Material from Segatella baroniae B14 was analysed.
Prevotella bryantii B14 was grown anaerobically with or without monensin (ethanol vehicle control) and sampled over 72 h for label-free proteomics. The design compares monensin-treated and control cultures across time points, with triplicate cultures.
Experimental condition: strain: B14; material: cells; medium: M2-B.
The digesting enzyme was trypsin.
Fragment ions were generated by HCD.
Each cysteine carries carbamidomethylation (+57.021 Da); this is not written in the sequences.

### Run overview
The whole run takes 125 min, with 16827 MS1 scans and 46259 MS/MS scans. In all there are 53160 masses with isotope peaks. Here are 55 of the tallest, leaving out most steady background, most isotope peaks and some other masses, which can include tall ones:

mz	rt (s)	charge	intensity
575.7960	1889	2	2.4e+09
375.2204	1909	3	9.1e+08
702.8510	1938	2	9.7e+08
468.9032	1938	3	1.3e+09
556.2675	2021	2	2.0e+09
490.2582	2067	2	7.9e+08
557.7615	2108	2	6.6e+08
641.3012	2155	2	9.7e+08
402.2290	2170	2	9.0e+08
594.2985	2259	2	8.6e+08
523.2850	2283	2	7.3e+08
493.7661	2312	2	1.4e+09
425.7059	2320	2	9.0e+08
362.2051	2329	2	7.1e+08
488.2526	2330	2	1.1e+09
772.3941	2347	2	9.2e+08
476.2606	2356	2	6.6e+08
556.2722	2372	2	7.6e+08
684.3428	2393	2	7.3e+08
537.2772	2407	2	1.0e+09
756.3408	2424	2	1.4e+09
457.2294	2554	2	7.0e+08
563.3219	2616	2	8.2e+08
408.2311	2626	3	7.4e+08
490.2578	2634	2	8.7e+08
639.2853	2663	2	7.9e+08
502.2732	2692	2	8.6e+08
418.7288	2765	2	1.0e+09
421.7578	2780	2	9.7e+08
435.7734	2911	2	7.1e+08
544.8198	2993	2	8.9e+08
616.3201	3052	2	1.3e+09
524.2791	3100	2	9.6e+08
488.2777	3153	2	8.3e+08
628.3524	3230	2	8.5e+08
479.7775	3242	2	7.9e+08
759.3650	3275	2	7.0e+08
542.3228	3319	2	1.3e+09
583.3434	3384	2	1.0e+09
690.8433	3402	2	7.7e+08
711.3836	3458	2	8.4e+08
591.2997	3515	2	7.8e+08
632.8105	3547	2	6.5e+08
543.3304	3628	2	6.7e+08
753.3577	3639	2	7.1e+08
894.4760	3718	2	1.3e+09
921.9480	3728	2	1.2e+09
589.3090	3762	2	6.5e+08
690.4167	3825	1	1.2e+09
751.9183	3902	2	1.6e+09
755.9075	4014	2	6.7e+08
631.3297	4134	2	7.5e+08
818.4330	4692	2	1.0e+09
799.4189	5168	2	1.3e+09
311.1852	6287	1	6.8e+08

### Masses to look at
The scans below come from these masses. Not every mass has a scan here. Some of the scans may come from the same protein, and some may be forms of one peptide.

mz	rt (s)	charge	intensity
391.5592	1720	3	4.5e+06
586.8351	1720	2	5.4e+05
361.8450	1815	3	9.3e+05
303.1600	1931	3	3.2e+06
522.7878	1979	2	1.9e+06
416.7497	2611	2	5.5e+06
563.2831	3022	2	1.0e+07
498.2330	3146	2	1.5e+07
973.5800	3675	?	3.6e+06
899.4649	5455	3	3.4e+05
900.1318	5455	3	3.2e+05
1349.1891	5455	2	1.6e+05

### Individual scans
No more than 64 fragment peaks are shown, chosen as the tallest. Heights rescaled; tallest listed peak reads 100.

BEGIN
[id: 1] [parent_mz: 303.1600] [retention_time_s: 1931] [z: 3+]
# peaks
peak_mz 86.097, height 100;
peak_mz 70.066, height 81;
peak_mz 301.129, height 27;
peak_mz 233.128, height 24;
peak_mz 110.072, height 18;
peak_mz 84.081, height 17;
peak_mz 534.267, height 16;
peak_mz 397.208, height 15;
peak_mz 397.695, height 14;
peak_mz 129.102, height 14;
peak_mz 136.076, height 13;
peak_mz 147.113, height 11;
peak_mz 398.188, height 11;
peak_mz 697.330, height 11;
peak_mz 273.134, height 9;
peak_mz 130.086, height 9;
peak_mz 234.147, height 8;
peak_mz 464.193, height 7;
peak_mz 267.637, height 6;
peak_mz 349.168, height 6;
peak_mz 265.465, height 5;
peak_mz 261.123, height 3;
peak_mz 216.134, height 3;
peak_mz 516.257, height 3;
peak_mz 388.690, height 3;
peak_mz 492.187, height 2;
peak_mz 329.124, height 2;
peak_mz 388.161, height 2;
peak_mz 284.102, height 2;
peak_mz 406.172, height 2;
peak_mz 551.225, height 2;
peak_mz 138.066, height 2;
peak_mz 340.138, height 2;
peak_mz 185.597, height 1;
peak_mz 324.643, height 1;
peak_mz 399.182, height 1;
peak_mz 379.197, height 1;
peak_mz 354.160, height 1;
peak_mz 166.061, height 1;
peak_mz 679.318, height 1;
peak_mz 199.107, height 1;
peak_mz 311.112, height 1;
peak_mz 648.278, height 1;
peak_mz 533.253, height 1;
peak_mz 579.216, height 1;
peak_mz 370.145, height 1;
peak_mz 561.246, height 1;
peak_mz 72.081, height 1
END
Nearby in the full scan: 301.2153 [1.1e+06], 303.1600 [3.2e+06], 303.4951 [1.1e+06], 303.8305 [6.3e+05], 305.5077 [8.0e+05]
First choice: LPYHYSK, 0.99
Source protein: YARHG domain-containing protein (PBR_0857, D8E0N2, Segatella baroniae)
What each peak is: Imm-P at 70.066, Imm-K-NH3 at 84.081, Imm-L/I at 86.097, Imm-H at 110.072, y1-H2O at 129.102, y1-NH3 at 130.086, Imm-Y at 136.076, y1 at 147.113, y3++ at 199.107, y2-H2O at 216.134, PY-CO internal at 233.128, y2 at 234.147, PY internal at 261.123, y6+++ at 265.465, y4++ at 267.637, YH-CO internal at 273.134, YH internal at 301.129, y5++ at 349.168, y3-H2O at 379.197, HYS internal at 388.161, y6-H2O++ at 388.690, y3 at 397.208, y6++ at 397.695, YHY internal at 464.193, y4-H2O at 516.257, y4 at 534.267, YHYS internal at 551.225, PYHY internal at 561.246, PYHYS internal at 648.278, y5-H2O at 679.318, y5 at 697.330

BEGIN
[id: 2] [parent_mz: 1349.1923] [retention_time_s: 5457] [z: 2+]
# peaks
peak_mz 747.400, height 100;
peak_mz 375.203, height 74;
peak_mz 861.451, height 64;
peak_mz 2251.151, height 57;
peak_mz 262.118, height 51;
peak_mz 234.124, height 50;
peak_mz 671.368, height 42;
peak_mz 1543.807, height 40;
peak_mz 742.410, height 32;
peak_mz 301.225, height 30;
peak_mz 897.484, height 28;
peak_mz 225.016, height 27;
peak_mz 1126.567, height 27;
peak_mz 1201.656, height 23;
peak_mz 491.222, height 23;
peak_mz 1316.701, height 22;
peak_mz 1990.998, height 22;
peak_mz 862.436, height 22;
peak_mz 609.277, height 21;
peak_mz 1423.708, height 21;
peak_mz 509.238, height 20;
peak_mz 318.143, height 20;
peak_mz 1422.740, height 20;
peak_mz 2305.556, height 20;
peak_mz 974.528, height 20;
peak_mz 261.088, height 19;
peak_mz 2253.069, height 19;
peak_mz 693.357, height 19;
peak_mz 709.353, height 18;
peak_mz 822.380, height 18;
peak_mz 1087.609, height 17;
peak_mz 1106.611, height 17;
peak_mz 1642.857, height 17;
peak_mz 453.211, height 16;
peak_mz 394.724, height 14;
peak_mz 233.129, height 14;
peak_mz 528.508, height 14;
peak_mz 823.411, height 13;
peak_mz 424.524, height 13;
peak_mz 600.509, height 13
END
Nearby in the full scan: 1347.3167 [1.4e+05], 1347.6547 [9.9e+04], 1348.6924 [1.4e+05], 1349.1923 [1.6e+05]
First choice: NFIAPYGYQVNLDNLINPFQLDK as its M+1 isotope, 0.99
Source protein: YARHG domain-containing protein (PBR_0857, D8E0N2, Segatella baroniae)
What each peak is: a2 at 234.124, b2 at 262.118, PYG internal at 318.143, b3 at 375.203, y6 at 747.400, y7 at 861.451, y8 at 974.528, y9 at 1087.609, y10 at 1201.656, y11 at 1316.701, y13 at 1543.807, y14 at 1642.857, y17 at 1990.998, y19 at 2251.151

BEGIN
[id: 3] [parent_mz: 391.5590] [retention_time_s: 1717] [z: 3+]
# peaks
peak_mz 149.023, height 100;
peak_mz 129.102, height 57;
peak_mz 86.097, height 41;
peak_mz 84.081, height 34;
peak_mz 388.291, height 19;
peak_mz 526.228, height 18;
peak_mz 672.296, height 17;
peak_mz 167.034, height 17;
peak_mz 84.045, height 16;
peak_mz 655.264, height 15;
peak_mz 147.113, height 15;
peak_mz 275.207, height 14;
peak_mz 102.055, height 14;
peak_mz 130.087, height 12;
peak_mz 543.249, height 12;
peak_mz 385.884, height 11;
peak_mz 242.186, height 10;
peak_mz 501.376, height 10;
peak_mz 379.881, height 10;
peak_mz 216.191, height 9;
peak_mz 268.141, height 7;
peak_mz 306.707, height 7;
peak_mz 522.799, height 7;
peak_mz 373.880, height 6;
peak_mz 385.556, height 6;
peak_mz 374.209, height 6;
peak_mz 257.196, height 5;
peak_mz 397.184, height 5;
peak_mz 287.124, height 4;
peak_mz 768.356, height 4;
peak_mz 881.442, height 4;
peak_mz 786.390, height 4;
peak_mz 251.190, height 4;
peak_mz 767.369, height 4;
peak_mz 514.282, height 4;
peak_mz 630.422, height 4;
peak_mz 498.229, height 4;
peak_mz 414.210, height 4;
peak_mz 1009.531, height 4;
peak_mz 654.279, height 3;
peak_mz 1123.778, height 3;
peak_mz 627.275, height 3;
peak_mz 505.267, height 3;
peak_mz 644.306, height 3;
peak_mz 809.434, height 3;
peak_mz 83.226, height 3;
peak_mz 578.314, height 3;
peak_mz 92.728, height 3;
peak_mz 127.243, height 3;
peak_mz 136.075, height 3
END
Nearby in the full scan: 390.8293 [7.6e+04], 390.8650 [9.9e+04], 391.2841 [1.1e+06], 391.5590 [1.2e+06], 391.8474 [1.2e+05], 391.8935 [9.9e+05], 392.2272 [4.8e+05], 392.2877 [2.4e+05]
First choice: QREEELLKK, 0.99
Source protein: YARHG domain-containing protein (PBR_0857, D8E0N2, Segatella baroniae)
What each peak is: Imm-E-H2O at 84.045, Imm-K-NH3 at 84.081, Imm-L/I at 86.097, Imm-E at 102.055, y1-H2O at 129.102, y1-NH3 at 130.087, y1 at 147.113, LK internal at 242.186, y4++ at 251.190, y2-H2O at 257.196, b2-NH3 at 268.141, y2 at 275.207, y5-H2O++ at 306.707, prec-H2O+++ at 385.556, prec-NH3+++ at 385.884, y3 at 388.291, b3-NH3 at 397.184, b3 at 414.210, y4 at 501.376, b8-NH3++ at 505.267, y8++ at 522.799, b4-NH3 at 526.228, b4 at 543.249, y5 at 630.422, b5-H2O at 654.279, b5-NH3 at 655.264, b5 at 672.296, b6-H2O at 767.369, b6-NH3 at 768.356, b7-NH3 at 881.442, b8-NH3 at 1009.531

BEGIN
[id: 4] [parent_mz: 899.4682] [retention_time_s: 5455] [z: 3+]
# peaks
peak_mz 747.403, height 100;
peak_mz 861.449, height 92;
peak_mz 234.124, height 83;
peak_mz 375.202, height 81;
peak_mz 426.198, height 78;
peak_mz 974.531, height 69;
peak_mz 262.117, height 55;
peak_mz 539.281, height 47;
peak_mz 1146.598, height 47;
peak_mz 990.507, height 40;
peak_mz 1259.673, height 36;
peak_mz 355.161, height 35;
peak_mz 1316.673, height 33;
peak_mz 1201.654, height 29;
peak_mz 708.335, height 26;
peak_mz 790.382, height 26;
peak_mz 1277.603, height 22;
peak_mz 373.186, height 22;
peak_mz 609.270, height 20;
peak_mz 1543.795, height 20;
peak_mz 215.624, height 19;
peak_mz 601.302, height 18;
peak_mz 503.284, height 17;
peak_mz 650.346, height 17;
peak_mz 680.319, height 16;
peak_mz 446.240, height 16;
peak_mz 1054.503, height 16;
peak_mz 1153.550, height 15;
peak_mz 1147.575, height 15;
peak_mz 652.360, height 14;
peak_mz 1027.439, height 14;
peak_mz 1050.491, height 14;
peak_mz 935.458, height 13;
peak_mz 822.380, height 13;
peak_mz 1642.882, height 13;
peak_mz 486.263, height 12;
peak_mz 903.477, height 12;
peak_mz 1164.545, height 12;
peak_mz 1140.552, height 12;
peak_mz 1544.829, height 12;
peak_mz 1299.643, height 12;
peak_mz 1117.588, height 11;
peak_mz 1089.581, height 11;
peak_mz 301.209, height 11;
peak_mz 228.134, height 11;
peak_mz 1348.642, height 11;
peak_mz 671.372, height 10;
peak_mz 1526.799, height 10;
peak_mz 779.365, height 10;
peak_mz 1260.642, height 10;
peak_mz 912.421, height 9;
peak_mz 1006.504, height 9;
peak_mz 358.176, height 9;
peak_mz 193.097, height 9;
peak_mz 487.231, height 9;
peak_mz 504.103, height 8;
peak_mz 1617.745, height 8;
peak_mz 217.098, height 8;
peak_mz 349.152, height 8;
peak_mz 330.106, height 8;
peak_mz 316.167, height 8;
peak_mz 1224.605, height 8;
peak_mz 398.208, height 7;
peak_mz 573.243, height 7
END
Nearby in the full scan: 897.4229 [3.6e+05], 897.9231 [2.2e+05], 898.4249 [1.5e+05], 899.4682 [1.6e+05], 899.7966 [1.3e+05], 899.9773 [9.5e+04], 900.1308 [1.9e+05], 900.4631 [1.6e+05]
First choice: NFIAPYGYQVNLDNLINPFQLDK, 0.90
Source protein: YARHG domain-containing protein (PBR_0857, D8E0N2, Segatella baroniae)
What each peak is: QV internal at 228.134, a2 at 234.124, b2 at 262.117, GYQ internal at 349.152, b3-NH3 at 358.176, PFQ internal at 373.186, b3 at 375.202, b4 at 446.240, y4-NH3 at 486.263, NPFQ internal at 487.231, y4 at 503.284, PFQLD internal at 601.302, PYGYQ internal at 609.270, y5 at 650.346, PYGYQV internal at 708.335, y6 at 747.403, y7 at 861.449, y8 at 974.531, b9 at 1054.503, b10 at 1153.550, y10 at 1201.654, y11-NH3 at 1299.643, y11 at 1316.673, y13-NH3 at 1526.799, y13 at 1543.795, y14 at 1642.882

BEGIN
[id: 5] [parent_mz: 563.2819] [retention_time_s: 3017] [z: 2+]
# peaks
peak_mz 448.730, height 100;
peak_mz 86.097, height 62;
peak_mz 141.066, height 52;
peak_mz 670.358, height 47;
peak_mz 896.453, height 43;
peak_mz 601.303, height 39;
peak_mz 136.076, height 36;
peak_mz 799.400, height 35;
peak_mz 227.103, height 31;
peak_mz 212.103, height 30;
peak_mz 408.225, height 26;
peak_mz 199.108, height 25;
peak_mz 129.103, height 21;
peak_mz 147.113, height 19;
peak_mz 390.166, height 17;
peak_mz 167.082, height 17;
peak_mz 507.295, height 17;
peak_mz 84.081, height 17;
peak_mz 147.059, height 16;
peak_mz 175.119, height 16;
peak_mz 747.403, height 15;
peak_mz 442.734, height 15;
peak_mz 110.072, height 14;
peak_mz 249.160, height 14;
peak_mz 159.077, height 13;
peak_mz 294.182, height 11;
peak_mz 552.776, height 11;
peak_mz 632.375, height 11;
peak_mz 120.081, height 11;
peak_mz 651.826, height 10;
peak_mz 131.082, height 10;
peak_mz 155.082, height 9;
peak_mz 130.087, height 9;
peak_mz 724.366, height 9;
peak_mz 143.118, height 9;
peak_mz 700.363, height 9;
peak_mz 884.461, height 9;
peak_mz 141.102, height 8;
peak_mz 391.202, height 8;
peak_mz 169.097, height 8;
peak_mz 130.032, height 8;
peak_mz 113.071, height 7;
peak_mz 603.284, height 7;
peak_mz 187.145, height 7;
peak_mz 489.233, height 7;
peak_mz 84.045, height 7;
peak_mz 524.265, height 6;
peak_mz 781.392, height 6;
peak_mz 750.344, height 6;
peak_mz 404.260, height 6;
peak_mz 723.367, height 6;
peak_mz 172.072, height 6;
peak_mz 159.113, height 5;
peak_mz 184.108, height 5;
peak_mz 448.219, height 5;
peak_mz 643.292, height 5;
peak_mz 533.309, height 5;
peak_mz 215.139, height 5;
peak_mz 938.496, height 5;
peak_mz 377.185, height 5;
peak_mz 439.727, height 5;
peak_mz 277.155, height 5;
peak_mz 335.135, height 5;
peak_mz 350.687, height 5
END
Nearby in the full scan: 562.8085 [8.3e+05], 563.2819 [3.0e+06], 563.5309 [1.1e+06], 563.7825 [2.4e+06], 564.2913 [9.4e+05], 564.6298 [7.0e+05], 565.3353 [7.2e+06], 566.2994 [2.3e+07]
First choice: GTAPEYVNFK, 0.99
Source protein: YARHG domain-containing protein (PBR_0857, D8E0N2, Segatella baroniae)
What each peak is: Imm-E-H2O at 84.045, Imm-K-NH3 at 84.081, Imm-F at 120.081, y1-H2O at 129.103, y1-NH3 at 130.087, a2 at 131.082, Imm-Y at 136.076, b2-H2O at 141.066, AP-CO internal at 141.102, y1 at 147.113, b2 at 159.077, AP internal at 169.097, PE-CO internal at 199.108, b3-H2O at 212.103, PE internal at 227.103, y2-NH3 at 277.155, y2 at 294.182, YVN internal at 377.185, PEY internal at 390.166, y3-NH3 at 391.202, y3 at 408.225, y7-H2O++ at 439.727, y7++ at 448.730, PEYV internal at 489.233, y4 at 507.295, y5 at 670.358, PEYVNF internal at 750.344, y6-H2O at 781.392, y6 at 799.400, y7 at 896.453

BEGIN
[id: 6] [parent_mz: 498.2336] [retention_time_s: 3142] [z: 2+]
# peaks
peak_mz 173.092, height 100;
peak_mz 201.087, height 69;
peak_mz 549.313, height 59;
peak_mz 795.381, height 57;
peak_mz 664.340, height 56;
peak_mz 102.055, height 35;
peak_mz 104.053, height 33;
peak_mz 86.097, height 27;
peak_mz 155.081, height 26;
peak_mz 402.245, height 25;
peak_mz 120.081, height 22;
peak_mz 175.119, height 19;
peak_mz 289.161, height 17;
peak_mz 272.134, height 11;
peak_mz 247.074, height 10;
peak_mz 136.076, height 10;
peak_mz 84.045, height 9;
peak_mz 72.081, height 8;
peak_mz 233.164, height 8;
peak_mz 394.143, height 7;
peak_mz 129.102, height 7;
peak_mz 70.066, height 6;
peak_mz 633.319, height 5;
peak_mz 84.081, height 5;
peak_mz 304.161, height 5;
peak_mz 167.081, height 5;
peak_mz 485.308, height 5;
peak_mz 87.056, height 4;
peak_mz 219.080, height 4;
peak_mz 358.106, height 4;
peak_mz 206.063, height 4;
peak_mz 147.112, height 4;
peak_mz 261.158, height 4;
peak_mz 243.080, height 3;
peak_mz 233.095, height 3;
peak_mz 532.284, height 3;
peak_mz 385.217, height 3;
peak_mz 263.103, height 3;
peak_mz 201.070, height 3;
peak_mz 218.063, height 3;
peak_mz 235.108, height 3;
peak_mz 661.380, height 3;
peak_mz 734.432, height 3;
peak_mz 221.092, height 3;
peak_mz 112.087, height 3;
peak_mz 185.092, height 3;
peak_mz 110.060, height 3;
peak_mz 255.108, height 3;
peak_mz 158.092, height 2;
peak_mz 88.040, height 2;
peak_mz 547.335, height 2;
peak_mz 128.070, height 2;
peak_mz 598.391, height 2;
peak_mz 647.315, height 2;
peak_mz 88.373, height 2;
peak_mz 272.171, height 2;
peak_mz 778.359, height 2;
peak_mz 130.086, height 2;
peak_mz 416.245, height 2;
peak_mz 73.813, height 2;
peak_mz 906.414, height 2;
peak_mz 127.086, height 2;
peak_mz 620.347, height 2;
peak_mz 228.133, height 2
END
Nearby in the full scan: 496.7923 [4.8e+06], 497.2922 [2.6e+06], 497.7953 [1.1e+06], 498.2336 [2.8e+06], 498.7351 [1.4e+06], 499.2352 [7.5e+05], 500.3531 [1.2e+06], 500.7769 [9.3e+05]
First choice: AEMDFINR, 0.99
Source protein: YARHG domain-containing protein (PBR_0857, D8E0N2, Segatella baroniae)
What each peak is: Imm-E-H2O at 84.045, Imm-L/I at 86.097, Imm-N at 87.056, Imm-D at 88.040, Imm-E at 102.055, Imm-M at 104.053, Imm-R-NH3 at 112.087, Imm-F at 120.081, y1-NH3 at 158.092, a2 at 173.092, y1 at 175.119, b2 at 201.087, MD-CO internal at 219.080, IN internal at 228.133, FI-CO internal at 233.164, DF-CO internal at 235.108, MD internal at 247.074, FI internal at 261.158, DF internal at 263.103, y2-NH3 at 272.134, y2 at 289.161, y3-NH3 at 385.217, MDF internal at 394.143, y3 at 402.245, y4-NH3 at 532.284, y4 at 549.313, y5-NH3 at 647.315, y5 at 664.340, y6-NH3 at 778.359, y6 at 795.381, y7-H2O at 906.414

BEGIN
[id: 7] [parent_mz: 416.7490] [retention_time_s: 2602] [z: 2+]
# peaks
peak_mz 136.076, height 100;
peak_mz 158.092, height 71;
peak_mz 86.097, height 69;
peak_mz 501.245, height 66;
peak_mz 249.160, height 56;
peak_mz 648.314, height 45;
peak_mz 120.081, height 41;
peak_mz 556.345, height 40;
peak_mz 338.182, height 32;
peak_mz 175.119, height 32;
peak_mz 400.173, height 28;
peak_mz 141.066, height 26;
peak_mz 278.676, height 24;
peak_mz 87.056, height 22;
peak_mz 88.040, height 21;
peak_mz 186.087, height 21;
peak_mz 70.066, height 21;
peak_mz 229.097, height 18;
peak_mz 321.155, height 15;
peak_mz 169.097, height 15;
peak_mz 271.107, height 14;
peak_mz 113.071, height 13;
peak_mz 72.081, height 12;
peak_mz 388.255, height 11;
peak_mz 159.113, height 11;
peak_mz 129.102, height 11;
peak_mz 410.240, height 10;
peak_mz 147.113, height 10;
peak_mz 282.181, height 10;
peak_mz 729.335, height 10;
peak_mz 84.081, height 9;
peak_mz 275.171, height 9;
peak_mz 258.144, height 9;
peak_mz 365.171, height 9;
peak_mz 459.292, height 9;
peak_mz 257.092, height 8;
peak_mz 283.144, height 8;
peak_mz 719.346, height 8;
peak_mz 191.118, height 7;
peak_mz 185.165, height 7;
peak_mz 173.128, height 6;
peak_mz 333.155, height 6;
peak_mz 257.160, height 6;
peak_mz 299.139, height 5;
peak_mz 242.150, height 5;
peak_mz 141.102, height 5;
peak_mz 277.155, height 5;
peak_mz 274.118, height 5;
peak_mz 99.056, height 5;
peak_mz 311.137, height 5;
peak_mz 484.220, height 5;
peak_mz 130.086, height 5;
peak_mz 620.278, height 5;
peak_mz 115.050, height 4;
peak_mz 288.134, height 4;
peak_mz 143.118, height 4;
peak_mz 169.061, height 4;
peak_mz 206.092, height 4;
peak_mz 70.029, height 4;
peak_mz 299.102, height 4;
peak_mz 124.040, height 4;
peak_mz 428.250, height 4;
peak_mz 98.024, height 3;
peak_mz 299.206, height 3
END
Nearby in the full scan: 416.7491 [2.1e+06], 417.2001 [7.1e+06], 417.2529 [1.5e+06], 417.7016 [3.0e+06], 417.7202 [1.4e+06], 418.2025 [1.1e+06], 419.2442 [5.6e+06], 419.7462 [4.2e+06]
First choice: LYPALQK, 0.85; none of these, 0.15
Source protein: YARHG domain-containing protein (PBR_0857, D8E0N2, Segatella baroniae)
What each peak is: Imm-P at 70.066, Imm-K-NH3 at 84.081, Imm-L/I at 86.097, y1-H2O at 129.102, y1-NH3 at 130.086, Imm-Y at 136.076, y1 at 147.113, a2 at 249.160, y2-H2O at 257.160, y2-NH3 at 258.144, y2 at 275.171, b2 at 277.155, y5++ at 278.676, PAL internal at 282.181, y3 at 388.255, PALQ internal at 410.240, y4 at 459.292, y5 at 556.345

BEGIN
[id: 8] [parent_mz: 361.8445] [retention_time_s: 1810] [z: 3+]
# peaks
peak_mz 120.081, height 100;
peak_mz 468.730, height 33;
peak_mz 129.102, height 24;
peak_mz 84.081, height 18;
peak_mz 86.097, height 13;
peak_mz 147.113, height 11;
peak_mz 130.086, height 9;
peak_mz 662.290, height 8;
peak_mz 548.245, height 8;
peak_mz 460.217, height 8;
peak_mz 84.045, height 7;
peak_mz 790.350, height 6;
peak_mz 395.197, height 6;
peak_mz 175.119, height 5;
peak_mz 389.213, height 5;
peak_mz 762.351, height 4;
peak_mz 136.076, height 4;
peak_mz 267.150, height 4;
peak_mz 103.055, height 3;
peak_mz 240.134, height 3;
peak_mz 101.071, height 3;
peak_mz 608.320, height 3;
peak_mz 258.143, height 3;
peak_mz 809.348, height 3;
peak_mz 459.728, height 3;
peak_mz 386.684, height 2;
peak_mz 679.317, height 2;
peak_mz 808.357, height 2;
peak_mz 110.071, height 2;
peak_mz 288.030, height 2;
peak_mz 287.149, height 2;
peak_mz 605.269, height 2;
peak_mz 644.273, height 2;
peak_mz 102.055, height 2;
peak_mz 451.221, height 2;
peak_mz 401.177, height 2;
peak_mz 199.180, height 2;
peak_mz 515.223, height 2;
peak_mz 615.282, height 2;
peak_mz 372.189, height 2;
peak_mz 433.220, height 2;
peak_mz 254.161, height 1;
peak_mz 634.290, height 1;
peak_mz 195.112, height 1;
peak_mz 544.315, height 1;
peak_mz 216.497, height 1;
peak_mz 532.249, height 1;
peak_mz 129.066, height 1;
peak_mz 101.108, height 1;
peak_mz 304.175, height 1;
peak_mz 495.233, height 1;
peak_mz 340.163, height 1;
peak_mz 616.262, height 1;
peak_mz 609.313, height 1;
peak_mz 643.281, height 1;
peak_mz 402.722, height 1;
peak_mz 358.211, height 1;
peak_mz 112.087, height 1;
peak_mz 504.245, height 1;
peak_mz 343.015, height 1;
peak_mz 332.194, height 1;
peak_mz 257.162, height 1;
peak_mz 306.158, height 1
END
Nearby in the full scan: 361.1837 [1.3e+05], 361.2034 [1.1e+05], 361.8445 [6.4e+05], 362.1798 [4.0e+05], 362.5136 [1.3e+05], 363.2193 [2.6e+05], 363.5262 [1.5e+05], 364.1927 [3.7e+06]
First choice: FFREDGGQK, 0.99
Source protein: YARHG domain-containing protein (PBR_0857, D8E0N2, Segatella baroniae)
What each peak is: Imm-E-H2O at 84.045, Imm-K-NH3 at 84.081, Imm-Q at 101.071, Imm-K at 101.108, Imm-E at 102.055, Imm-R-NH3 at 112.087, Imm-F at 120.081, y1-H2O at 129.102, y1-NH3 at 130.086, y1 at 147.113, y4++ at 195.112, y2-H2O at 257.162, y2-NH3 at 258.143, a2 at 267.150, FR internal at 304.175, y3 at 332.194, y4-NH3 at 372.189, y7-NH3++ at 386.684, y4 at 389.213, y7++ at 395.197, RED internal at 401.177, FRE internal at 433.220, y8-H2O++ at 459.728, y8-NH3++ at 460.217, y8++ at 468.730, y5 at 504.245, FRED internal at 548.245, y6-H2O at 615.282, y6-NH3 at 616.262, b7 at 809.348

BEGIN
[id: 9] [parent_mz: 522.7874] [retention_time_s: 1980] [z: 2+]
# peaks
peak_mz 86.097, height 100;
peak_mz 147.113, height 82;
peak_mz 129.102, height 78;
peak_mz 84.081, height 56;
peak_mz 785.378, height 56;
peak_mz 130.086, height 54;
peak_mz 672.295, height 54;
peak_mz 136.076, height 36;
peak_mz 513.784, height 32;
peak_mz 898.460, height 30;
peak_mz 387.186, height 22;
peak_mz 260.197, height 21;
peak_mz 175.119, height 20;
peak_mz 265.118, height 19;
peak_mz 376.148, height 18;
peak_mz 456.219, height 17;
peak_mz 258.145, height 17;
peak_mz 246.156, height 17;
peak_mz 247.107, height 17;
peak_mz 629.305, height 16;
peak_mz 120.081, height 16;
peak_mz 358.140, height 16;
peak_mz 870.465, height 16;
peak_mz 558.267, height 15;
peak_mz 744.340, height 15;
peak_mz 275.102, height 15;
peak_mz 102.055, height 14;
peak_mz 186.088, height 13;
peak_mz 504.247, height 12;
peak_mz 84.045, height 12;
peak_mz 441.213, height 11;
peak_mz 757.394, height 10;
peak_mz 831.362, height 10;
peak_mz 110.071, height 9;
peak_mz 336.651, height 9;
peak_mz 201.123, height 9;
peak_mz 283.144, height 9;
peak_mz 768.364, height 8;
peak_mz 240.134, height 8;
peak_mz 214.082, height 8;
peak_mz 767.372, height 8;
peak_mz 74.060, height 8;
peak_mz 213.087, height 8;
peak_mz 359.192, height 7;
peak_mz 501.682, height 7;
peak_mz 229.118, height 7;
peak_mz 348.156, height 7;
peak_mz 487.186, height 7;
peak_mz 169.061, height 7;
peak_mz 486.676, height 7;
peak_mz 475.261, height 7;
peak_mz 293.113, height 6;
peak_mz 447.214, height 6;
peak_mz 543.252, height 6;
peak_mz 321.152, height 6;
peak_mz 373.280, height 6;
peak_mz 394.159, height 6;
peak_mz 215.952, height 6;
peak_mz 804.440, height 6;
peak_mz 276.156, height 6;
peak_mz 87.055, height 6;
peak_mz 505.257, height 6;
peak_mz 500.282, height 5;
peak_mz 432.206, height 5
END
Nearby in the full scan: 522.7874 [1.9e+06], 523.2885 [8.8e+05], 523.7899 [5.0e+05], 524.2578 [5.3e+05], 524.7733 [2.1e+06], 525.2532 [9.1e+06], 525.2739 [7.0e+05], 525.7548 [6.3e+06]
Against scan 3, this peptide measures about 128.09 Da lighter. Shared peaks include that scan's b4, b5 and y1. Moved by the same mass: that scan's y3 to 260.197 (y2 here), y4 to 373.280 (y3 here).
First choice: QREEELLK, 0.98
Source protein: YARHG domain-containing protein (PBR_0857, D8E0N2, Segatella baroniae)
What each peak is: Imm-E-H2O at 84.045, Imm-K-NH3 at 84.081, Imm-L/I at 86.097, Imm-E at 102.055, y1-H2O at 129.102, y1-NH3 at 130.086, y1 at 147.113, y2 at 260.197, b5++ at 336.651, y3 at 373.280, prec-H2O++ at 513.784, b4 at 543.252, b5 at 672.295, b6-H2O at 767.372, b6 at 785.378, a7 at 870.465, b7 at 898.460

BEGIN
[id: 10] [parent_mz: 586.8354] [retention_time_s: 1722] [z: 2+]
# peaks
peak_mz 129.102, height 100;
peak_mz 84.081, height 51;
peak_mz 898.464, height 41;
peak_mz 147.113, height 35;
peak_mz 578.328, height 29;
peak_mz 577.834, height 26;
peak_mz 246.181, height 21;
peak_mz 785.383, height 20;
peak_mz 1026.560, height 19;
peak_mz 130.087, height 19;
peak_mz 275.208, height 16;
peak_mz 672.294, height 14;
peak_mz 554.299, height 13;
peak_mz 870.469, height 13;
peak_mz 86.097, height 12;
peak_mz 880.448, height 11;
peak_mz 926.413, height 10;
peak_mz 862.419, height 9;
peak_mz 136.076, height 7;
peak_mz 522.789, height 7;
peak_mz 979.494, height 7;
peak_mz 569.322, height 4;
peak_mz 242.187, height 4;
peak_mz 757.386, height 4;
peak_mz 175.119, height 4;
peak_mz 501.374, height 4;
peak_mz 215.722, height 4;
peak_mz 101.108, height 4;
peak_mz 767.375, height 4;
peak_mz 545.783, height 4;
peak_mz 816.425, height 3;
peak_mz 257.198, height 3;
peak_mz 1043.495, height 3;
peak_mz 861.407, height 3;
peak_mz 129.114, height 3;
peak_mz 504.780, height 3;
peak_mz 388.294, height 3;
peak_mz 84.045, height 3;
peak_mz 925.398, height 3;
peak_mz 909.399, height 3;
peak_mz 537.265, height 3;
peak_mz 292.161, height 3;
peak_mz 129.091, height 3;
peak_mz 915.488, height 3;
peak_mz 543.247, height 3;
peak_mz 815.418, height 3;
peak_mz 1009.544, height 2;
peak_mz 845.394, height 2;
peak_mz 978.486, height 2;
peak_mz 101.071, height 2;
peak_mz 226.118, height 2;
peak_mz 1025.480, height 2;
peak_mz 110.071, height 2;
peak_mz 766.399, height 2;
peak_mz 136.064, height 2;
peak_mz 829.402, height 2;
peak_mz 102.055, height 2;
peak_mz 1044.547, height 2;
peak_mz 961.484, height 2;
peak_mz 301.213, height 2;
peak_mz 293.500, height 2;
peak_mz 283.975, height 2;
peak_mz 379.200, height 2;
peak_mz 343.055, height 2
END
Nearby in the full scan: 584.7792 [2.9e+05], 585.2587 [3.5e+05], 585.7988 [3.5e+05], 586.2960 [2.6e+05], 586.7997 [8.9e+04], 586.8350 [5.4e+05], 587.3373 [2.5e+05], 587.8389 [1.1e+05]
The same neutral mass as scan 3, in a different charge state and at about the same time. The peaks in common include scan 3's b4, b5, y1, y2, y3 and y4.
First choice: QREEELLKK, 0.99
Source protein: YARHG domain-containing protein (PBR_0857, D8E0N2, Segatella baroniae)
What each peak is: Imm-E-H2O at 84.045, Imm-K-NH3 at 84.081, Imm-L/I at 86.097, a1 at 101.071, Imm-K at 101.108, Imm-E at 102.055, y1-H2O at 129.102, Imm-R at 129.114, y1-NH3 at 130.087, y1 at 147.113, LK internal at 242.187, y2-H2O at 257.198, y2 at 275.208, y3 at 388.294, y4 at 501.374, b8-H2O++ at 504.780, b4 at 543.247, prec-H2O++ at 577.834, prec-NH3++ at 578.328, b5 at 672.294, a6 at 757.386, b6-H2O at 767.375, b6 at 785.383, a7 at 870.469, b7-H2O at 880.448, b7 at 898.464, b8-NH3 at 1009.544, b8 at 1026.560

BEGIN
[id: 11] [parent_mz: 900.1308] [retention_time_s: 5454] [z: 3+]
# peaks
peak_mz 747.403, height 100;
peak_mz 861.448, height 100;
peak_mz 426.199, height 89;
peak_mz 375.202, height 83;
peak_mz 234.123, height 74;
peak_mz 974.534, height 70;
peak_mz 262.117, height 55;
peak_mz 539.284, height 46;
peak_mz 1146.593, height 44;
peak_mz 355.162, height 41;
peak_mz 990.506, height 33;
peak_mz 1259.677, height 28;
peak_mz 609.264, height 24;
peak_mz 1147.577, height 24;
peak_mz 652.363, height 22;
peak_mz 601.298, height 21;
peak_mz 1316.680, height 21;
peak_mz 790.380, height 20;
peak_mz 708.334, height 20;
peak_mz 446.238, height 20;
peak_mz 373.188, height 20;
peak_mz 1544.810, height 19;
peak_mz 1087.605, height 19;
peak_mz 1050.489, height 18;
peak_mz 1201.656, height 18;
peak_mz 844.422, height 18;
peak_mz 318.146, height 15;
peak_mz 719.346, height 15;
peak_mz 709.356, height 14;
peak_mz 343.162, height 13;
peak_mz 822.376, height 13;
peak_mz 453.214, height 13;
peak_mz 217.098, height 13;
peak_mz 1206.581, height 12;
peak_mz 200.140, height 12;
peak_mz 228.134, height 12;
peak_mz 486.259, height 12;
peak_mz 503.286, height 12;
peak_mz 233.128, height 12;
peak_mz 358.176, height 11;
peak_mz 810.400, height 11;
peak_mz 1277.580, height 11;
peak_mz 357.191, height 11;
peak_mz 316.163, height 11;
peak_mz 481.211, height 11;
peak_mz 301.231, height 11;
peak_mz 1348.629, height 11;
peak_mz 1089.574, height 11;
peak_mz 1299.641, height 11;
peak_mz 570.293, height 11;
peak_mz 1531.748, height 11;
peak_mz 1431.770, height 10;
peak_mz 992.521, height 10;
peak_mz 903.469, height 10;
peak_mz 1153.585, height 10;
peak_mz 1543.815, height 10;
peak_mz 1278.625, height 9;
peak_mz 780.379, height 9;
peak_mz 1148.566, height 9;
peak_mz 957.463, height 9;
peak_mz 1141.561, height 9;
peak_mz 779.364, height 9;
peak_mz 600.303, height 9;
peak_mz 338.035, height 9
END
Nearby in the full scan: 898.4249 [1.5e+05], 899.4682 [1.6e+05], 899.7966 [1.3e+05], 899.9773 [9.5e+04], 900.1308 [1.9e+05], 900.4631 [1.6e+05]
First choice: NFIAPYGYQVNLDNLINPFQLDK as its M+2 isotope, 0.95
Source protein: YARHG domain-containing protein (PBR_0857, D8E0N2, Segatella baroniae)
What each peak is: QV-CO internal at 200.140, QV internal at 228.134, a2 at 234.123, b2 at 262.117, PYG internal at 318.146, NLD internal at 343.162, b3-H2O at 357.191, b3-NH3 at 358.176, PFQ internal at 373.188, b3 at 375.202, b4 at 446.238, PYGY internal at 481.211, y4-NH3 at 486.259, y4 at 503.286, PFQLD internal at 601.298, PYGYQ internal at 609.264, PYGYQV internal at 708.334, y6 at 747.403, y7-NH3 at 844.422, y7 at 861.448, y8 at 974.534, y9 at 1087.605, b10 at 1153.585, y10 at 1201.656, y11-NH3 at 1299.641, y11 at 1316.680, y13 at 1543.815, y13 13C at 1544.810

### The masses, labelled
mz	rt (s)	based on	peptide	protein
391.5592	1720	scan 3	QREEELLKK	YARHG domain-containing protein (D8E0N2)
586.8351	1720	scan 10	QREEELLKK	YARHG domain-containing protein (D8E0N2)
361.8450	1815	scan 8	FFREDGGQK	YARHG domain-containing protein (D8E0N2)
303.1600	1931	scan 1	LPYHYSK	YARHG domain-containing protein (D8E0N2)
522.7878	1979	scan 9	QREEELLK	YARHG domain-containing protein (D8E0N2)
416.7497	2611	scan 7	LYPALQK	YARHG domain-containing protein (D8E0N2)
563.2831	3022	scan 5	GTAPEYVNFK	YARHG domain-containing protein (D8E0N2)
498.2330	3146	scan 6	AEMDFINR	YARHG domain-containing protein (D8E0N2)
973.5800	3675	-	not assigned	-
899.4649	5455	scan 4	NFIAPYGYQVNLDNLINPFQLDK	YARHG domain-containing protein (D8E0N2)
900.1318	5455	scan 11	NFIAPYGYQVNLDNLINPFQLDK as its M+2 isotope	YARHG domain-containing protein (D8E0N2)
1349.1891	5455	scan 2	NFIAPYGYQVNLDNLINPFQLDK as its M+1 isotope	YARHG domain-containing protein (D8E0N2)

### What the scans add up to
- Scans 1, 2, 3, 4, 5, 6, 7, 8, 9, 10 and 11: 8 peptides of YARHG domain-containing protein (PBR_0857, D8E0N2, Segatella baroniae). These scans cover residues 49-72, 75-106, 171-177 and 228-237 of its 761 residues.